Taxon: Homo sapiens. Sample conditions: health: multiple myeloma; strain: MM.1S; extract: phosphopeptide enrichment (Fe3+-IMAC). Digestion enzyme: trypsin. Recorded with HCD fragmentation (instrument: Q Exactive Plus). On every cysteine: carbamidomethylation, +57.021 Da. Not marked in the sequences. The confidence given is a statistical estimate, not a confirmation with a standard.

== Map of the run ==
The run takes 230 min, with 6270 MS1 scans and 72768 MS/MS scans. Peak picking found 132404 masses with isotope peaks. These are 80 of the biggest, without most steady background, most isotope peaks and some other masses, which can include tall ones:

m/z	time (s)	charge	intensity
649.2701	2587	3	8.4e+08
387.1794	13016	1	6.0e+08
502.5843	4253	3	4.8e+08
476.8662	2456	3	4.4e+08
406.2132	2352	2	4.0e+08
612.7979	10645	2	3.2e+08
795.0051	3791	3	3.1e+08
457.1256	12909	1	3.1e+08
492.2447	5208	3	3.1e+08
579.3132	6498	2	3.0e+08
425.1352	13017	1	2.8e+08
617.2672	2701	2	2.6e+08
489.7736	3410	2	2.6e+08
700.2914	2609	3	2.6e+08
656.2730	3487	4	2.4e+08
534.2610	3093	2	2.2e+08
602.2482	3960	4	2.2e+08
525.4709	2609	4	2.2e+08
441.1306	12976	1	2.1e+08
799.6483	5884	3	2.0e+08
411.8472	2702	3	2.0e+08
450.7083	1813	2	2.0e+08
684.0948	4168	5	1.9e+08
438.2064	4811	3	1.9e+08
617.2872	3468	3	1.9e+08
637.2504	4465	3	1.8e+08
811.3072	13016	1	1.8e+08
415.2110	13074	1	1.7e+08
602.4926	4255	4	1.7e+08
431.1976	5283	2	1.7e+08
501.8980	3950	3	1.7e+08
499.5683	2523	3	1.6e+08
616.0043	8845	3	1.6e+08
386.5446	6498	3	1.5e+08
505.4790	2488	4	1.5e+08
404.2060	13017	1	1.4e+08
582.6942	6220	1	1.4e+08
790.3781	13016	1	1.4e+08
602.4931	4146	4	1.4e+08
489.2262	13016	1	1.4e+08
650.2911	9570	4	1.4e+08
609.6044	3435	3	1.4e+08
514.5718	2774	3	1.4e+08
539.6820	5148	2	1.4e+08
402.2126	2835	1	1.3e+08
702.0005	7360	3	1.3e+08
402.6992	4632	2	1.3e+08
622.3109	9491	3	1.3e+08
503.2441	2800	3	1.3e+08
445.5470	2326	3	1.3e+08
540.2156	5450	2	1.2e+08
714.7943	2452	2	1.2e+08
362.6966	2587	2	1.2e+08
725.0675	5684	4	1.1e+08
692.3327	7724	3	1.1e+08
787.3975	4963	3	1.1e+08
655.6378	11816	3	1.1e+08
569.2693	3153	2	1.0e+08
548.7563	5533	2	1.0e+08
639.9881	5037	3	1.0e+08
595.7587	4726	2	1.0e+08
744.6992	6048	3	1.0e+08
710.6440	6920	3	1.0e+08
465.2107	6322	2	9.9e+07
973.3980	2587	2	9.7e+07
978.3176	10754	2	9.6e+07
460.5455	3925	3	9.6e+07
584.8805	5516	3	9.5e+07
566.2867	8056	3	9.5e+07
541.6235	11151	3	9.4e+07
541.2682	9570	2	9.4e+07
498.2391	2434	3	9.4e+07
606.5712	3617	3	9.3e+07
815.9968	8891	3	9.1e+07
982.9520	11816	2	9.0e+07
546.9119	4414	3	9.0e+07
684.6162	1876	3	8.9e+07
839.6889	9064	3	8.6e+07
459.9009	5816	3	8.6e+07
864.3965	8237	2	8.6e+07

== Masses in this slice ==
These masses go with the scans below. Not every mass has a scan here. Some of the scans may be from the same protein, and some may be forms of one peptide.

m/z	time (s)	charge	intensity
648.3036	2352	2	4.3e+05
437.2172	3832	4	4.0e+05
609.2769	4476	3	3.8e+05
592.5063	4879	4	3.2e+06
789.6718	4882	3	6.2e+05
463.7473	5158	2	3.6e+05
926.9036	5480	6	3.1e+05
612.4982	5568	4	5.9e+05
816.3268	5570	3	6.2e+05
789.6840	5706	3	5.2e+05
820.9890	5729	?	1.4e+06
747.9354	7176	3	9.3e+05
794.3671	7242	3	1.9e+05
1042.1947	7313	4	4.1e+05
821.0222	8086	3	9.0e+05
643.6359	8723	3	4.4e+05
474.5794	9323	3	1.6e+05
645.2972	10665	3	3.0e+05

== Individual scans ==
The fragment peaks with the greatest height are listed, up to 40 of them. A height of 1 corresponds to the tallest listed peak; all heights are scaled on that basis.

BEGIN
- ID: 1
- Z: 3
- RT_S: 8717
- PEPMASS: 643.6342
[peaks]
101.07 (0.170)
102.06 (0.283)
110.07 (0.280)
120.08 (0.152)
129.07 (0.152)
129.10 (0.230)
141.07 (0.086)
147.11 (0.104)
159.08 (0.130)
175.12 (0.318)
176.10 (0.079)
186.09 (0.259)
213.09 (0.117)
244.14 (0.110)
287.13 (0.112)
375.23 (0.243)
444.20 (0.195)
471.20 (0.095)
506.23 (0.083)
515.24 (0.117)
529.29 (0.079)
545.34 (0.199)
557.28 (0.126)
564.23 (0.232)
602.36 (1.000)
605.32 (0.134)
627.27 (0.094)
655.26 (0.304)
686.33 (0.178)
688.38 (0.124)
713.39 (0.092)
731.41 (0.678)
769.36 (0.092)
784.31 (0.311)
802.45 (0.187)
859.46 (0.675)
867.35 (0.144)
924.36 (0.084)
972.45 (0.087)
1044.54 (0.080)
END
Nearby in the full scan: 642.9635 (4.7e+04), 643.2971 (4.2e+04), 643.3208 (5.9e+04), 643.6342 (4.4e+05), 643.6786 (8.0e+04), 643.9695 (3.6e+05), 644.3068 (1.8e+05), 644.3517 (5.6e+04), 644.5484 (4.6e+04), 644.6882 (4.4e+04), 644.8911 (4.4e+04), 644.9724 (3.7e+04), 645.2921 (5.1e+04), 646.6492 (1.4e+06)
Peptide: RSS[+79.9663]MIETGQGAEGGLSLR
Assignment confidence: likely
Lower-ranked matches: RS[+79.9663]SMIETGQGAEGGLSLR - long shot
Protein: Regulator of G-protein signaling 3 (RGS3, P49796)
Peaks accounted for (top candidate):
175.12,y1
375.23,y3
545.34,y5
602.36,y6
731.41,y7
802.45,y8
859.46,y9
1044.54,y11
244.14,b2
655.26,b5
784.31,b6
564.23,b10++
713.39,y7-H2O
444.20,b4-H3PO4
557.28,b5-H3PO4
686.33,b6-H3PO4
867.35,b7-H2O
924.36,b8-H2O
972.45,b9-H3PO4
515.24,b10-H3PO4++
627.27,a5
129.07,int. GA
141.07,int. TG-H2O
159.08,int. TG
186.09,int. GQ
287.13,int. TGQ
101.07,Q immonium
102.06,E immonium

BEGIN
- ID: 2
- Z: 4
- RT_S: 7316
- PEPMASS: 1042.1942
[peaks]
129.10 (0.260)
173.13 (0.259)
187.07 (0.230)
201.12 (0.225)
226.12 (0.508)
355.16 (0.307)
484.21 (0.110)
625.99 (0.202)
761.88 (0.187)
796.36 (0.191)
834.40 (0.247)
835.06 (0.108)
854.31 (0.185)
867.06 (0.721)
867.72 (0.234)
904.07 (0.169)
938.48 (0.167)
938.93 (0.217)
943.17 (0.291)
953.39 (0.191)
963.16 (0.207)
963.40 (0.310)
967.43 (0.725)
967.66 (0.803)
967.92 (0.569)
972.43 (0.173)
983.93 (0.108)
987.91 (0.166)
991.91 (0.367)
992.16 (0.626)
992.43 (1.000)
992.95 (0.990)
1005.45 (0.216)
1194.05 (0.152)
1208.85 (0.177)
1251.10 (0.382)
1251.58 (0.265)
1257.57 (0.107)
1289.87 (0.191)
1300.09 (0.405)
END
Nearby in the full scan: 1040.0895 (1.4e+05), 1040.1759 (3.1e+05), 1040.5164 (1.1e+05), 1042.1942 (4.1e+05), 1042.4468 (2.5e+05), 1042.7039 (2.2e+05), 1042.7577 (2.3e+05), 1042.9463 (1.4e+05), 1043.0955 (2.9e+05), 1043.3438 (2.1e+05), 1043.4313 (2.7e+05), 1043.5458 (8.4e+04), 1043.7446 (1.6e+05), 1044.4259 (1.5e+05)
Peptide: VTPQEEADS[+79.9663]DVGEEPDSENT[+79.9663]PQKADKDAGLAQHSGPQK with an M+1 precursor
Assignment confidence: long shot
Lower-ranked matches: VTPQEEADS[+79.9663]DVGEEPDS[+79.9663]ENTPQKADKDAGLAQHSGPQK with an M+1 precursor - long shot
Protein: FYVE, RhoGEF and PH domain-containing protein 3 (FGD3, Q5JSP0), if the peptide is right
Peaks accounted for (top candidate):
761.88,y15++
938.48,y18++
625.99,y18+++
1194.05,y22++
796.36,y22+++
1251.58,y23++
1300.09,y24++
867.06,y24+++
1289.87,y35+++
991.91,y36++++
201.12,b2
129.10,y1-H2O
1251.10,y24-H3PO4++
173.13,a2
355.16,int. PQE
484.21,int. PQEE
992.16,y36++++ isotope

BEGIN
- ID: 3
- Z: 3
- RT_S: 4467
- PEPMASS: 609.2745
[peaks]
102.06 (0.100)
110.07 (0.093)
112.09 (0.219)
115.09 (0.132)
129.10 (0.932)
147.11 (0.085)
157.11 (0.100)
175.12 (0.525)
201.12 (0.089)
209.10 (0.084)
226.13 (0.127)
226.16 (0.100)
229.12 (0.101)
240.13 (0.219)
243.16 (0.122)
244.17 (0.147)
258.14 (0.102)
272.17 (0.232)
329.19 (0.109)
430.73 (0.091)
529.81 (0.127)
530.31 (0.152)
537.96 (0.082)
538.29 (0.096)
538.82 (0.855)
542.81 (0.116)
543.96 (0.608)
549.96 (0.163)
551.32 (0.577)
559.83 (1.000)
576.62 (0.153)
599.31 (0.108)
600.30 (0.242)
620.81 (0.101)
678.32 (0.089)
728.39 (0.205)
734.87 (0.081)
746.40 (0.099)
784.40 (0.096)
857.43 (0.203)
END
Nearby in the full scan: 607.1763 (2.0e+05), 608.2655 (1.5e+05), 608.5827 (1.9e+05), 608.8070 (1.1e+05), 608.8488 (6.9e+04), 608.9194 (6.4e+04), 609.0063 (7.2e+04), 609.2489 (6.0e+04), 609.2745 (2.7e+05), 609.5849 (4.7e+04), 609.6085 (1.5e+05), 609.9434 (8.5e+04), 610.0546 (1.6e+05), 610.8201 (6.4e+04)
Peptide: RRTHS[+79.9663]EGS[+79.9663]LLQEPR
Assignment confidence: likely
Protein: Regulator of G-protein signaling 3 (RGS3, P49796), if the peptide is right
Peaks accounted for:
175.12,y1
272.17,y2
157.11,b2++
551.32,b4
576.62,prec-H3PO4+++
102.06,E immonium
110.07,H immonium
112.09,R-NH3 immonium

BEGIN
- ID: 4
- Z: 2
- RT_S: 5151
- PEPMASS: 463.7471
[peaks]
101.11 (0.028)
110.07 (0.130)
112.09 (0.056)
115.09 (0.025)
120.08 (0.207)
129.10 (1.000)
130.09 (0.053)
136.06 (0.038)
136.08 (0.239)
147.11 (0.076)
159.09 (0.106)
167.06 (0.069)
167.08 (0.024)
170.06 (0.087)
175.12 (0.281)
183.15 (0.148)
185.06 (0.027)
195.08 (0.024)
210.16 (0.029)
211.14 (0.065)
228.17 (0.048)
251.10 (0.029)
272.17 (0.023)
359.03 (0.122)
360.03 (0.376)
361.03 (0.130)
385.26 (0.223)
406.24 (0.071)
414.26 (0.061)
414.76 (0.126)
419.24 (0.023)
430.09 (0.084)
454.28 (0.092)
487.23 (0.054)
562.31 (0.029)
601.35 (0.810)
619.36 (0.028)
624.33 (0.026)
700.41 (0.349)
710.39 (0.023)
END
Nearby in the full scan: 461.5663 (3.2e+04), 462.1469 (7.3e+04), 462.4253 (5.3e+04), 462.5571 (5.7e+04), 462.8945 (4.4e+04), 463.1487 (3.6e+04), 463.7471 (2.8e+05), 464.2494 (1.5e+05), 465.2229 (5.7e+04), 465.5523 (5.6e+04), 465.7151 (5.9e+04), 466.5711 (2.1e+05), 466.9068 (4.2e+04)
Peptide: KVFS[+79.9663]PIR
Assignment confidence: near certain
Protein: Histone-lysine N-methyltransferase 2A (KMT2A, Q03164)
Peaks accounted for:
175.12,y1
385.26,y3
228.17,b2
454.28,y4-H3PO4
601.35,y5-H3PO4
700.41,y6-H3PO4
210.16,b2-H2O
211.14,b2-NH3
101.11,a1
414.76,prec-H3PO4++
112.09,R-NH3 immonium
120.08,F immonium

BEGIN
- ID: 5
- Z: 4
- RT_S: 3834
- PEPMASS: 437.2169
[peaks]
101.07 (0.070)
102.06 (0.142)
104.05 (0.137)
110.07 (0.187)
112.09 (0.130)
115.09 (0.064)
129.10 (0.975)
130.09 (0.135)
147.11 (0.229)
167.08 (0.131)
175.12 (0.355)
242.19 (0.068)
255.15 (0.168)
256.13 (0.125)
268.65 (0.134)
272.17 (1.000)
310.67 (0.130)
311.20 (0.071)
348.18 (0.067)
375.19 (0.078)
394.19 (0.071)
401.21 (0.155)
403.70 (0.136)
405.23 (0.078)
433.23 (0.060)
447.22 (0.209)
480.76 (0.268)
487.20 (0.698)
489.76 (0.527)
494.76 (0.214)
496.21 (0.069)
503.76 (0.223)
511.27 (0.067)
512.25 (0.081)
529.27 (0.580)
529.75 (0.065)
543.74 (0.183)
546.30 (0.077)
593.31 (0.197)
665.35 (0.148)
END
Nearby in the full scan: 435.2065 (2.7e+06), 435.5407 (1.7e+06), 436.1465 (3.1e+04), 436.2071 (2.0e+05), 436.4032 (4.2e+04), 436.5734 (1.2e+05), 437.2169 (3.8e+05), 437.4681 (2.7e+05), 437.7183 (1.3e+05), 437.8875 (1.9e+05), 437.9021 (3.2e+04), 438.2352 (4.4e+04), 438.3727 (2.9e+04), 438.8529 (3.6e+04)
Peptide: RRTHS[+79.9663]EGSLLQEPR
Assignment confidence: likely
Lower-ranked matches: RRT[+79.9663]HSEGSLLQEPR - long shot
Protein: Regulator of G-protein signaling 3 (RGS3, P49796)
Peaks accounted for (top candidate):
175.12,y1
272.17,y2
401.21,y3
529.27,y4
496.21,b8++
255.15,y2-NH3
511.27,y4-H2O
512.25,y4-NH3
256.13,y4-H2O++
310.67,b5-H3PO4++
375.19,b6-H3PO4++
403.70,b7-H3PO4++
447.22,b8-H3PO4++
487.20,b8-H2O++
503.76,b9-H3PO4++
543.74,b9-H2O++
101.07,Q immonium
102.06,E immonium
110.07,H immonium
112.09,R-NH3 immonium

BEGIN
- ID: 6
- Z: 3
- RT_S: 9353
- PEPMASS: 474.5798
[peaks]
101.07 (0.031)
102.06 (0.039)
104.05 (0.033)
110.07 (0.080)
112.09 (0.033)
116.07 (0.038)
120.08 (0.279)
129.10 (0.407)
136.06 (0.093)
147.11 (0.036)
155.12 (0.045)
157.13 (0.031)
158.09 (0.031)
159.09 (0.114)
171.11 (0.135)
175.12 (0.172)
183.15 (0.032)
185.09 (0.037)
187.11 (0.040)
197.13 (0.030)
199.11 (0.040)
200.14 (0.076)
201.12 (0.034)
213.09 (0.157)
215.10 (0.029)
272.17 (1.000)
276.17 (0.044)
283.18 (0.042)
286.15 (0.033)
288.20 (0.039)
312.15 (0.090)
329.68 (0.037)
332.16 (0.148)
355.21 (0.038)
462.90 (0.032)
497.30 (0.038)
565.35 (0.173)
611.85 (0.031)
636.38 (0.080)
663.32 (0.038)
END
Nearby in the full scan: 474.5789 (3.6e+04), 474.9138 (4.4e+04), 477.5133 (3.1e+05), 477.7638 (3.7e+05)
Peptide: TPDVFKAPLT[+79.9663]PR
Assignment confidence: near certain
Protein: Histone-lysine N-methyltransferase 2D (KMT2D, O14686)
Peaks accounted for:
175.12,y1
272.17,y2
663.32,y5
332.16,y5++
199.11,b2
158.09,y1-NH3
355.21,y3-H3PO4
565.35,y5-H3PO4
283.18,y5-H3PO4++
636.38,y6-H3PO4
611.85,y11-H3PO4++
171.11,a2
185.09,int. PD-CO
187.11,int. DV-CO
200.14,int. KA
213.09,int. PD
215.10,int. DV
276.17,int. FK
312.15,int. PDV
112.09,R-NH3 immonium
120.08,F immonium

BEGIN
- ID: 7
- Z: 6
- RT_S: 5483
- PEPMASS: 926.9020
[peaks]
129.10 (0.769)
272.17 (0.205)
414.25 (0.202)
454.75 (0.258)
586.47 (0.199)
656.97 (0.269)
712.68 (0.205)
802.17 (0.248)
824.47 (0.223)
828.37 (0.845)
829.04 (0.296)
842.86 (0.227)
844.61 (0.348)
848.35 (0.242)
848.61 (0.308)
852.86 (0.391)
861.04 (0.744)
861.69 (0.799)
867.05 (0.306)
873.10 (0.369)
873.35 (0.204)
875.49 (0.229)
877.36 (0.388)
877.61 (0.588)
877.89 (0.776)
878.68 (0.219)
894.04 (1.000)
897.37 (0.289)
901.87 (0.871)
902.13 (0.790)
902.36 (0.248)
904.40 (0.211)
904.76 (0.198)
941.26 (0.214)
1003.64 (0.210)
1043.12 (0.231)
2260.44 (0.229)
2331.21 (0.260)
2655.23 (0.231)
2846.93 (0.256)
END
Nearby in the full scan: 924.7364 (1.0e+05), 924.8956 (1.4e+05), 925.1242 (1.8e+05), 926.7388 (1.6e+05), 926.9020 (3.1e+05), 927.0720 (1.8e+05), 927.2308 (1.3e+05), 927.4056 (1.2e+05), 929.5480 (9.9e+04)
Peptide: unknown

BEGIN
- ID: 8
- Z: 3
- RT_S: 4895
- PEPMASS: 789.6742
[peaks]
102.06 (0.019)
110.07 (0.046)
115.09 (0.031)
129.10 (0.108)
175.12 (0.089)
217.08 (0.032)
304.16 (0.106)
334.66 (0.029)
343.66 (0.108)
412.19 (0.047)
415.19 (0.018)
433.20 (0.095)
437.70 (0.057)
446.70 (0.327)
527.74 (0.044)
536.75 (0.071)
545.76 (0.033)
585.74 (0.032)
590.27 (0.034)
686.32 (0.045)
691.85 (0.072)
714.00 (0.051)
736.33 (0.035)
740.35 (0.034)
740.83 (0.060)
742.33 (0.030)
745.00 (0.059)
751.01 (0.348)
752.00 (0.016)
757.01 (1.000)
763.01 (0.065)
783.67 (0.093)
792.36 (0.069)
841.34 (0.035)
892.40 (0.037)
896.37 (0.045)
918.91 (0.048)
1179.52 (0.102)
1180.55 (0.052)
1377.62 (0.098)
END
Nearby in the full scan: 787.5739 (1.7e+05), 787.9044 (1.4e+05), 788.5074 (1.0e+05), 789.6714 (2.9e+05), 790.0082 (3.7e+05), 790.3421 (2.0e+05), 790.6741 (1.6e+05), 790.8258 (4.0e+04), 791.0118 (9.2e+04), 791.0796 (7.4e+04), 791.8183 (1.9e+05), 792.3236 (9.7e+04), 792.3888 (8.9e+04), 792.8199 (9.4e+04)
Peptide: ERERDHS[+79.9663]PTPSVFNSDEER
Assignment confidence: near certain
Protein: Pre-mRNA 3'-end-processing factor FIP1 (FIP1L1, Q6UN15)
Peaks accounted for:
175.12,y1
304.16,y2
433.20,y3
896.37,y7
1179.52,y10
590.27,y10++
1377.62,y12
841.34,y14++
415.19,b3
686.32,b5
343.66,b5++
412.19,b6++
792.36,y14-H3PO4++
334.66,b5-H2O++
892.40,b7-H3PO4
446.70,b7-H3PO4++
545.76,b9-H3PO4++
585.74,b9-H2O++
918.91,b16-H3PO4++
102.06,a1
757.01,prec-H3PO4+++
783.67,prec-H2O+++
110.07,H immonium

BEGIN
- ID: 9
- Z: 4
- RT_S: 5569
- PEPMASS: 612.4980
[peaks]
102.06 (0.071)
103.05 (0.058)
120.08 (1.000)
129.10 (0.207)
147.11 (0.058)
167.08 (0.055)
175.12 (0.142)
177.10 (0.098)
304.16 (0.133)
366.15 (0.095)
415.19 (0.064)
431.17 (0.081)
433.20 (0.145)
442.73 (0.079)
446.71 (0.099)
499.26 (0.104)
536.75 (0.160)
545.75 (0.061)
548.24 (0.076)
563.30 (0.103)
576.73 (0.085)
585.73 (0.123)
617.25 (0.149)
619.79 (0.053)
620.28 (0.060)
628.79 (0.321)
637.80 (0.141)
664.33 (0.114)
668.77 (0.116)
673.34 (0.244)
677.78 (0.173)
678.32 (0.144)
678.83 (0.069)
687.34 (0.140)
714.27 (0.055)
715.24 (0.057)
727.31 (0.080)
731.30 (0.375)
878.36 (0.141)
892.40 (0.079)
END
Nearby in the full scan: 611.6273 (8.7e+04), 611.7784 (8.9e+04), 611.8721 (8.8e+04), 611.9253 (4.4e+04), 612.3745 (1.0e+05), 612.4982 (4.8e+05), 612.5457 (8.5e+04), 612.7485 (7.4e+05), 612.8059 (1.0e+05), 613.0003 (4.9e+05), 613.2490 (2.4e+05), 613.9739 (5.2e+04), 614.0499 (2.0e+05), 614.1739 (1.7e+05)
Against scan 8, this peptide measures about 79.96 Da heavier. The peaks in common include that scan's b3, y1, y2 and y3.
Peptide: ERERDHS[+79.9663]PTPSVFNS[+79.9663]DEER
Assignment confidence: very likely
Protein: Pre-mRNA 3'-end-processing factor FIP1 (FIP1L1, Q6UN15)
Peaks accounted for:
175.12,y1
304.16,y2
433.20,y3
548.24,y4
715.24,y5
415.19,b3
617.25,y5-H3PO4
731.30,y6-H3PO4
366.15,y6-H3PO4++
878.36,y7-H3PO4
892.40,b7-H3PO4
446.71,b7-H3PO4++
545.75,b9-H3PO4++
585.73,b9-H2O++
637.80,b11-H3PO4++
677.78,b11-H2O++
687.34,b12-H3PO4++
727.31,b12-H2O++
102.06,a1
120.08,F immonium

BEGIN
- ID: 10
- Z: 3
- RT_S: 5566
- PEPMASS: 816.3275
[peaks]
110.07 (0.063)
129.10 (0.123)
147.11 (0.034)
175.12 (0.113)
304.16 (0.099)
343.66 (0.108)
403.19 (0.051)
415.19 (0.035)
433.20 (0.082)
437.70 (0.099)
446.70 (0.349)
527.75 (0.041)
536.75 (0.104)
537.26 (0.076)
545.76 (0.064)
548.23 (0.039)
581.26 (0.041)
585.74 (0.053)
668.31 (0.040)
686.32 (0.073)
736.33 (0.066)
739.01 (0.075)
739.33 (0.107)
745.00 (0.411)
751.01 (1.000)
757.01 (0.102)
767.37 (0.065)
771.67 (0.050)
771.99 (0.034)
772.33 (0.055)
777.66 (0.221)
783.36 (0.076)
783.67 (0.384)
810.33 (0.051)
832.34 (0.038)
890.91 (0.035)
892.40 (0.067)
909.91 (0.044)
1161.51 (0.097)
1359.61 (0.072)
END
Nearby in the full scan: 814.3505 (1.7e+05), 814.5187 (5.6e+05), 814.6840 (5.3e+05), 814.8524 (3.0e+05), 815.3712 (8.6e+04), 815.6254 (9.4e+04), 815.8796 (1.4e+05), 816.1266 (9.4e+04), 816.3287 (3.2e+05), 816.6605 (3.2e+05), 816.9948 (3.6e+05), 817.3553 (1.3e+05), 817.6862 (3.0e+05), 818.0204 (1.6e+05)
The same neutral mass as scan 9, at another charge and at about the same time. Recurring here: scan 9's b3, y1, y2, y3 and y4.
Peptide: ERERDHS[+79.9663]PTPSVFNS[+79.9663]DEER
Assignment confidence: toss-up
Lower-ranked matches: ERERDHS[+79.9663]PTPS[+79.9663]VFNSDEER - long shot; ERERDHS[+79.9663]PT[+79.9663]PSVFNSDEER - long shot
Protein: Pre-mRNA 3'-end-processing factor FIP1 (FIP1L1, Q6UN15)
Peaks accounted for (top candidate):
175.12,y1
304.16,y2
433.20,y3
548.23,y4
415.19,b3
686.32,b5
343.66,b5++
1161.51,y10-H3PO4
581.26,y10-H3PO4++
1359.61,y12-H3PO4
832.34,y14-H3PO4++
668.31,b5-H2O
403.19,b6-H2O++
892.40,b7-H3PO4
446.70,b7-H3PO4++
545.76,b9-H3PO4++
585.74,b9-H2O++
783.67,prec-H3PO4+++
810.33,prec-H2O+++
110.07,H immonium

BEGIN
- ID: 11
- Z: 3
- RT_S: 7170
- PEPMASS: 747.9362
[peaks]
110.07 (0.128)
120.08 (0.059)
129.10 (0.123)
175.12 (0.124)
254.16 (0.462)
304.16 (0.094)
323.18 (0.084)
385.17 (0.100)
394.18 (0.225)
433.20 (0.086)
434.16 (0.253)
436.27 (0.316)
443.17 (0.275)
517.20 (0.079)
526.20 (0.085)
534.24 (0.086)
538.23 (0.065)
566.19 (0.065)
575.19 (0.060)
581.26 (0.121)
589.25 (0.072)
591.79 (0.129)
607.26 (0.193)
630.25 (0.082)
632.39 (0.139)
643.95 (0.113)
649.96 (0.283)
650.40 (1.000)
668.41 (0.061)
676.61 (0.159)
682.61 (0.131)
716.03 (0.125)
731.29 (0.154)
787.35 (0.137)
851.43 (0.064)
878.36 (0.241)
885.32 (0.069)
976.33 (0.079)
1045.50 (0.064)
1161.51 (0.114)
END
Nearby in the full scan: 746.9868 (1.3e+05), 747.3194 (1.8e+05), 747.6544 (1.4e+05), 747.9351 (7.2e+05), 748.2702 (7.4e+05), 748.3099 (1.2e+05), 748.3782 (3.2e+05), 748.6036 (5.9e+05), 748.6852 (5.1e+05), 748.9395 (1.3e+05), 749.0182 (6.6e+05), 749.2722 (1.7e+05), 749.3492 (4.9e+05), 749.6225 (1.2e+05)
Against scan 8, the neutral mass is about 125.21 Da lighter. Recurring here: that scan's y1, y2 and y3.
Peptide: ERDHS[+79.9663]PT[+79.9663]PSVFNS[+79.9663]DEER
Assignment confidence: near certain
Protein: Pre-mRNA 3'-end-processing factor FIP1 (FIP1L1, Q6UN15)
Peaks accounted for:
175.12,y1
304.16,y2
433.20,y3
976.33,y7
630.25,y10++
538.23,b4
731.29,y6-H3PO4
878.36,y7-H3PO4
1161.51,y10-H3PO4
581.26,y10-H3PO4++
607.26,b5-H3PO4
885.32,b7-H3PO4
443.17,b7-H3PO4++
575.19,b9-H2O++
110.07,H immonium
120.08,F immonium

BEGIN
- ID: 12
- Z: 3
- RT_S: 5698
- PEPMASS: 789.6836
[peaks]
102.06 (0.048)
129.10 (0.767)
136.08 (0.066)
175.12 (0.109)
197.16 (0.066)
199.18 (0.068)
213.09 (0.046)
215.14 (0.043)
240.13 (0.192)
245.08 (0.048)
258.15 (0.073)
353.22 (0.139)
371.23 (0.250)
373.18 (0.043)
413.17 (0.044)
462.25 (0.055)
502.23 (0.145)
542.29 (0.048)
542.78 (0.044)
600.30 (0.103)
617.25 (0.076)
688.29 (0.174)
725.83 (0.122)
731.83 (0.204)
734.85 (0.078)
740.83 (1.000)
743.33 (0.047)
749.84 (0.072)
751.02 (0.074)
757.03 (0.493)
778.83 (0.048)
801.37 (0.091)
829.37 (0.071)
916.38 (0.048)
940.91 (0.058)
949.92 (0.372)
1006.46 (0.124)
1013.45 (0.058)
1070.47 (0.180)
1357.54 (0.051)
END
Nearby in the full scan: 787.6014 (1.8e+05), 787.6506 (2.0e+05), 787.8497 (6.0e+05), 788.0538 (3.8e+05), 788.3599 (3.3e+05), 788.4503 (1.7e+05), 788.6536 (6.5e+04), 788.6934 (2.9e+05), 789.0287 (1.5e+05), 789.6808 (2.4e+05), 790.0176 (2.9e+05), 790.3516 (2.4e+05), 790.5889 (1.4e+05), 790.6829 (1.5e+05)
Peptide: KELPTSQKGDDGPDIADEES[+79.9663]R
Assignment confidence: near certain
Protein: Histone-lysine N-methyltransferase 2D (KMT2D, O14686)
Peaks accounted for:
175.12,y1
258.15,b2
371.23,b3
542.78,b10++
600.30,b11++
734.85,b14++
373.18,y3-H3PO4
502.23,y4-H3PO4
617.25,y5-H3PO4
688.29,y6-H3PO4
801.37,y7-H3PO4
1070.47,y10-H3PO4
1357.54,y13-H3PO4
743.33,y14-H3PO4++
949.92,y18-H3PO4++
1006.46,y19-H3PO4++
240.13,b2-H2O
353.22,b3-H2O
757.03,prec-H3PO4+++
213.09,int. PD
245.08,int. DE
102.06,E immonium

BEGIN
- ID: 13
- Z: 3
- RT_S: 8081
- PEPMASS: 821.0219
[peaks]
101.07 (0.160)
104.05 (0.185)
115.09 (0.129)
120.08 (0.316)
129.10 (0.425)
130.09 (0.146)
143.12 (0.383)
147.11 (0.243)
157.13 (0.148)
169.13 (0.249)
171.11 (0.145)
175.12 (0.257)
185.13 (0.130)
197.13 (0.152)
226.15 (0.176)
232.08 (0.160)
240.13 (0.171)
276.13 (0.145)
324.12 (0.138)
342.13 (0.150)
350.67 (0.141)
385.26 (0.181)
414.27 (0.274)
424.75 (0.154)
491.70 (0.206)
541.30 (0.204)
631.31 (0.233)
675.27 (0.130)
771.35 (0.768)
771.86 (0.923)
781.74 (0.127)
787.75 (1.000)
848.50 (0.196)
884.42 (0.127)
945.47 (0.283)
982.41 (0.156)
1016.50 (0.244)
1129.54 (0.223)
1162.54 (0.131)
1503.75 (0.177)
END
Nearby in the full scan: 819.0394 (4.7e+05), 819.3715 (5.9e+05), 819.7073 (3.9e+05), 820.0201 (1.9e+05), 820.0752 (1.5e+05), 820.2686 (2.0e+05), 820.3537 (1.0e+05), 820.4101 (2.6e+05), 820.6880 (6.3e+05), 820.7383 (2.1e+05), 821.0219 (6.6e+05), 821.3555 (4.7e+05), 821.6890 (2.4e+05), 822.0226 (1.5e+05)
Peptide: ALSSAVQASPTS[+79.9663]PGGSPSS[+79.9663]PSSGQR with an M+1 precursor
Assignment confidence: long shot
Lower-ranked matches: ALSSAVQASPTSPGGS[+79.9663]PSS[+79.9663]PSSGQR with an M+1 precursor - long shot; ALSSAVQAS[+79.9663]PTSPGGSPSS[+79.9663]PSSGQR with an M+1 precursor - long shot
Protein: Histone-lysine N-methyltransferase 2A (KMT2A, Q03164), if the peptide is right
Peaks accounted for (top candidate):
175.12,y1
631.31,y6
982.41,y9
491.70,y9++
185.13,b2
350.67,y7-H3PO4++
884.42,y9-H3PO4
675.27,y14-H3PO4++
157.13,a2
101.07,Q immonium

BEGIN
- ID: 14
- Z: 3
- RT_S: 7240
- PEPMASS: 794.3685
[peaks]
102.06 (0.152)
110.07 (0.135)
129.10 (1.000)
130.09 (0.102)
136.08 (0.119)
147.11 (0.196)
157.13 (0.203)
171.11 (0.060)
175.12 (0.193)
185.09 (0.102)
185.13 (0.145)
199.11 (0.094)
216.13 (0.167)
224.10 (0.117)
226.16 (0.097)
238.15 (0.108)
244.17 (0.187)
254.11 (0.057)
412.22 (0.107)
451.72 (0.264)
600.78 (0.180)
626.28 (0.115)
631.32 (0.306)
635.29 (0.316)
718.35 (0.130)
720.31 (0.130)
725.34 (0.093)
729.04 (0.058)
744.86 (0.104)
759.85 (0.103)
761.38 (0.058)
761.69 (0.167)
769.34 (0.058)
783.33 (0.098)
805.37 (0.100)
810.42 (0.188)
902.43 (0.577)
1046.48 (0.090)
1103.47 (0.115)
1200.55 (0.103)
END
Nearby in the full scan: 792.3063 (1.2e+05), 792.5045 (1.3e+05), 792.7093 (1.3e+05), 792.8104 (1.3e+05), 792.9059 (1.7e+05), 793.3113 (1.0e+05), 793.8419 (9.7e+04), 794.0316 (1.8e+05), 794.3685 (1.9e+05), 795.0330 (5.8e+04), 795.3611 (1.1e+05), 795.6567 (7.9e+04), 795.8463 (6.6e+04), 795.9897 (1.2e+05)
Peptide: ALSSAVQASPTS[+79.9663]PGGSPSSPSSGQR with an M+1 precursor
Assignment confidence: very likely
Protein: Histone-lysine N-methyltransferase 2A (KMT2A, Q03164)
Peaks accounted for:
175.12,y1
631.32,y6
718.35,y7
805.37,y8
902.43,y9
451.72,y9++
1046.48,y11
600.78,y13++
783.33,y16++
185.13,b2
635.29,y14-H3PO4++
412.22,b5-H2O
157.13,a2
244.17,a3
761.38,prec-H3PO4+++
171.11,int. AV
185.09,int. SP
199.11,int. PT

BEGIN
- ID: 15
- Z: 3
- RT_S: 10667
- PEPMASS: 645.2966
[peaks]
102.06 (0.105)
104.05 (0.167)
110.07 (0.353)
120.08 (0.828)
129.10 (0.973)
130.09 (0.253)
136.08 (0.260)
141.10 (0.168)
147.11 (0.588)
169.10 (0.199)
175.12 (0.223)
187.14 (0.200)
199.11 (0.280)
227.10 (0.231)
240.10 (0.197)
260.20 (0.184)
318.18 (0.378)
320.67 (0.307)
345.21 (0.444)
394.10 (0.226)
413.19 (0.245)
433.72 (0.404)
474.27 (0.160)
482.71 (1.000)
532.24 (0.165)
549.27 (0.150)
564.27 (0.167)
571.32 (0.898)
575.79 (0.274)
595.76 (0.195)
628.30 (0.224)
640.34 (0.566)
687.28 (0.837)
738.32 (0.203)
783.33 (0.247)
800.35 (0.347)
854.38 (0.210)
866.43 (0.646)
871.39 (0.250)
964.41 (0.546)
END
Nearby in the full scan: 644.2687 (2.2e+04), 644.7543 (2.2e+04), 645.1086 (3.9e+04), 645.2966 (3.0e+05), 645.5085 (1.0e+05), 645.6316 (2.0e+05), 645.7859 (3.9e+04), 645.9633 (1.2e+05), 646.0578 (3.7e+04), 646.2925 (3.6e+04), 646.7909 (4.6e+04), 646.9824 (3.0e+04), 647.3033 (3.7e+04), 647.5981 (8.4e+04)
Peptide: CPSLDNLAVPES[+79.9663]PGVGGGK
Assignment confidence: near certain
Protein: Histone-lysine N-methyltransferase 2D (KMT2D, O14686)
Peaks accounted for:
147.11,y1
318.18,y4
474.27,y6
571.32,y7
738.32,y8
964.41,y10
482.71,y10++
532.24,y11++
687.28,b6
871.39,b8
129.10,y1-H2O
130.09,y1-NH3
640.34,y8-H3PO4
320.67,y8-H3PO4++
866.43,y10-H3PO4
433.72,y10-H3PO4++
783.33,b7-NH3
854.38,b8-NH3
199.11,int. PE-CO
227.10,int. PE
394.10,int. PES[+79.9663]
102.06,E immonium

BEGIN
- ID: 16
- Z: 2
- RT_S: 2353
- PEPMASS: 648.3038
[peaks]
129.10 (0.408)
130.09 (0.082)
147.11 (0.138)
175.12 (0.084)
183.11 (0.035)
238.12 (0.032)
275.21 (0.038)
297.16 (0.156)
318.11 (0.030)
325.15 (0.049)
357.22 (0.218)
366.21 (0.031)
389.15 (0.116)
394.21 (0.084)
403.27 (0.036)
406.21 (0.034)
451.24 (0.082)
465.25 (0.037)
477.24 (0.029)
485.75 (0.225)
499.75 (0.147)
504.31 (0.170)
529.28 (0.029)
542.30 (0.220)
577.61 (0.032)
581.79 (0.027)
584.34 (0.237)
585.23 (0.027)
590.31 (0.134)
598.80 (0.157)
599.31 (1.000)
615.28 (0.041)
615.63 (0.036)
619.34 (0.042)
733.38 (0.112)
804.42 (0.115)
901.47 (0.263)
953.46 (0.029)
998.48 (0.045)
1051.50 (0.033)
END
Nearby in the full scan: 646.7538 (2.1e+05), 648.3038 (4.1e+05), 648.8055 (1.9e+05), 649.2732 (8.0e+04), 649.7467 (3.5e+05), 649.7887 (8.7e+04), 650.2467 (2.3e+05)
Peptide: GGLS[+79.9663]PANDTGAKK
Assignment confidence: near certain
Protein: Glycylpeptide N-tetradecanoyltransferase 1 (NMT1, P30419)
Peaks accounted for:
147.11,y1
275.21,y2
403.27,y4
504.31,y5
619.34,y6
733.38,y7
804.42,y8
901.47,y9
451.24,y9++
129.10,y1-H2O
130.09,y1-NH3
485.75,y10-H3PO4++
542.30,y11-H3PO4++
297.16,b4-H3PO4
394.21,b5-H3PO4
465.25,b6-H3PO4
599.31,prec-H3PO4++

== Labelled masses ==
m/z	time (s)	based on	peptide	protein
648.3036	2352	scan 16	GGLS[+79.9663]PANDTGAKK	NMT1
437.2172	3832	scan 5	RRTHS[+79.9663]EGSLLQEPR (site uncertain)	RGS3
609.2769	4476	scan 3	RRTHS[+79.9663]EGS[+79.9663]LLQEPR (uncertain)	RGS3, if the peptide is right
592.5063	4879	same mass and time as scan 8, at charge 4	ERERDHS[+79.9663]PTPSVFNSDEER	FIP1L1
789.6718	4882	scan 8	ERERDHS[+79.9663]PTPSVFNSDEER	FIP1L1
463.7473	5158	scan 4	KVFS[+79.9663]PIR	KMT2A
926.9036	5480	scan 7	not assigned	-
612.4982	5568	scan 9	ERERDHS[+79.9663]PTPSVFNS[+79.9663]DEER	FIP1L1
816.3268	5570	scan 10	ERERDHS[+79.9663]PTPSVFNS[+79.9663]DEER (site uncertain)	FIP1L1
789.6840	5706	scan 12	KELPTSQKGDDGPDIADEES[+79.9663]R	KMT2D
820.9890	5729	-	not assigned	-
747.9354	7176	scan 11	ERDHS[+79.9663]PT[+79.9663]PSVFNS[+79.9663]DEER	FIP1L1
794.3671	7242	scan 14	ALSSAVQASPTS[+79.9663]PGGSPSSPSSGQR with an M+1 precursor	KMT2A
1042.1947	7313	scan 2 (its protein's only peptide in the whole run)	VTPQEEADS[+79.9663]DVGEEPDSENT[+79.9663]PQKADKDAGLAQHSGPQK with an M+1 precursor (only a guess)	FGD3, if the peptide is right (rests on one peptide)
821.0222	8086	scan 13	ALSSAVQASPTS[+79.9663]PGGSPSS[+79.9663]PSSGQR with an M+1 precursor (only a guess)	KMT2A, if the peptide is right
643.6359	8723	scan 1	RSS[+79.9663]MIETGQGAEGGLSLR (site uncertain)	RGS3
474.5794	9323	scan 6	TPDVFKAPLT[+79.9663]PR	KMT2D
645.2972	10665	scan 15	CPSLDNLAVPES[+79.9663]PGVGGGK	KMT2D

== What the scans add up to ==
- Scans 1 and 5: 2 peptides of Regulator of G-protein signaling 3 (RGS3, P49796). These scans cover residues 915-932 and 939-952 of its 1198 residues. Scan 3 may belong here too.
- Scans 4 and 14: 2 peptides of Histone-lysine N-methyltransferase 2A (KMT2A, Q03164). These scans cover residues 739-745 and 3500-3524 of its 3969 residues. Scan 13 may belong here too.
- Scans 6, 12 and 15: 3 peptides of Histone-lysine N-methyltransferase 2D (KMT2D, O14686). These scans cover residues 1815-1835, 2249-2267 and 2323-2334 of its 5537 residues.
- Scans 8, 9, 10 and 11: 2 peptides of Pre-mRNA 3'-end-processing factor FIP1 (FIP1L1, Q6UN15). These scans cover residues 486-504 of its 594 residues.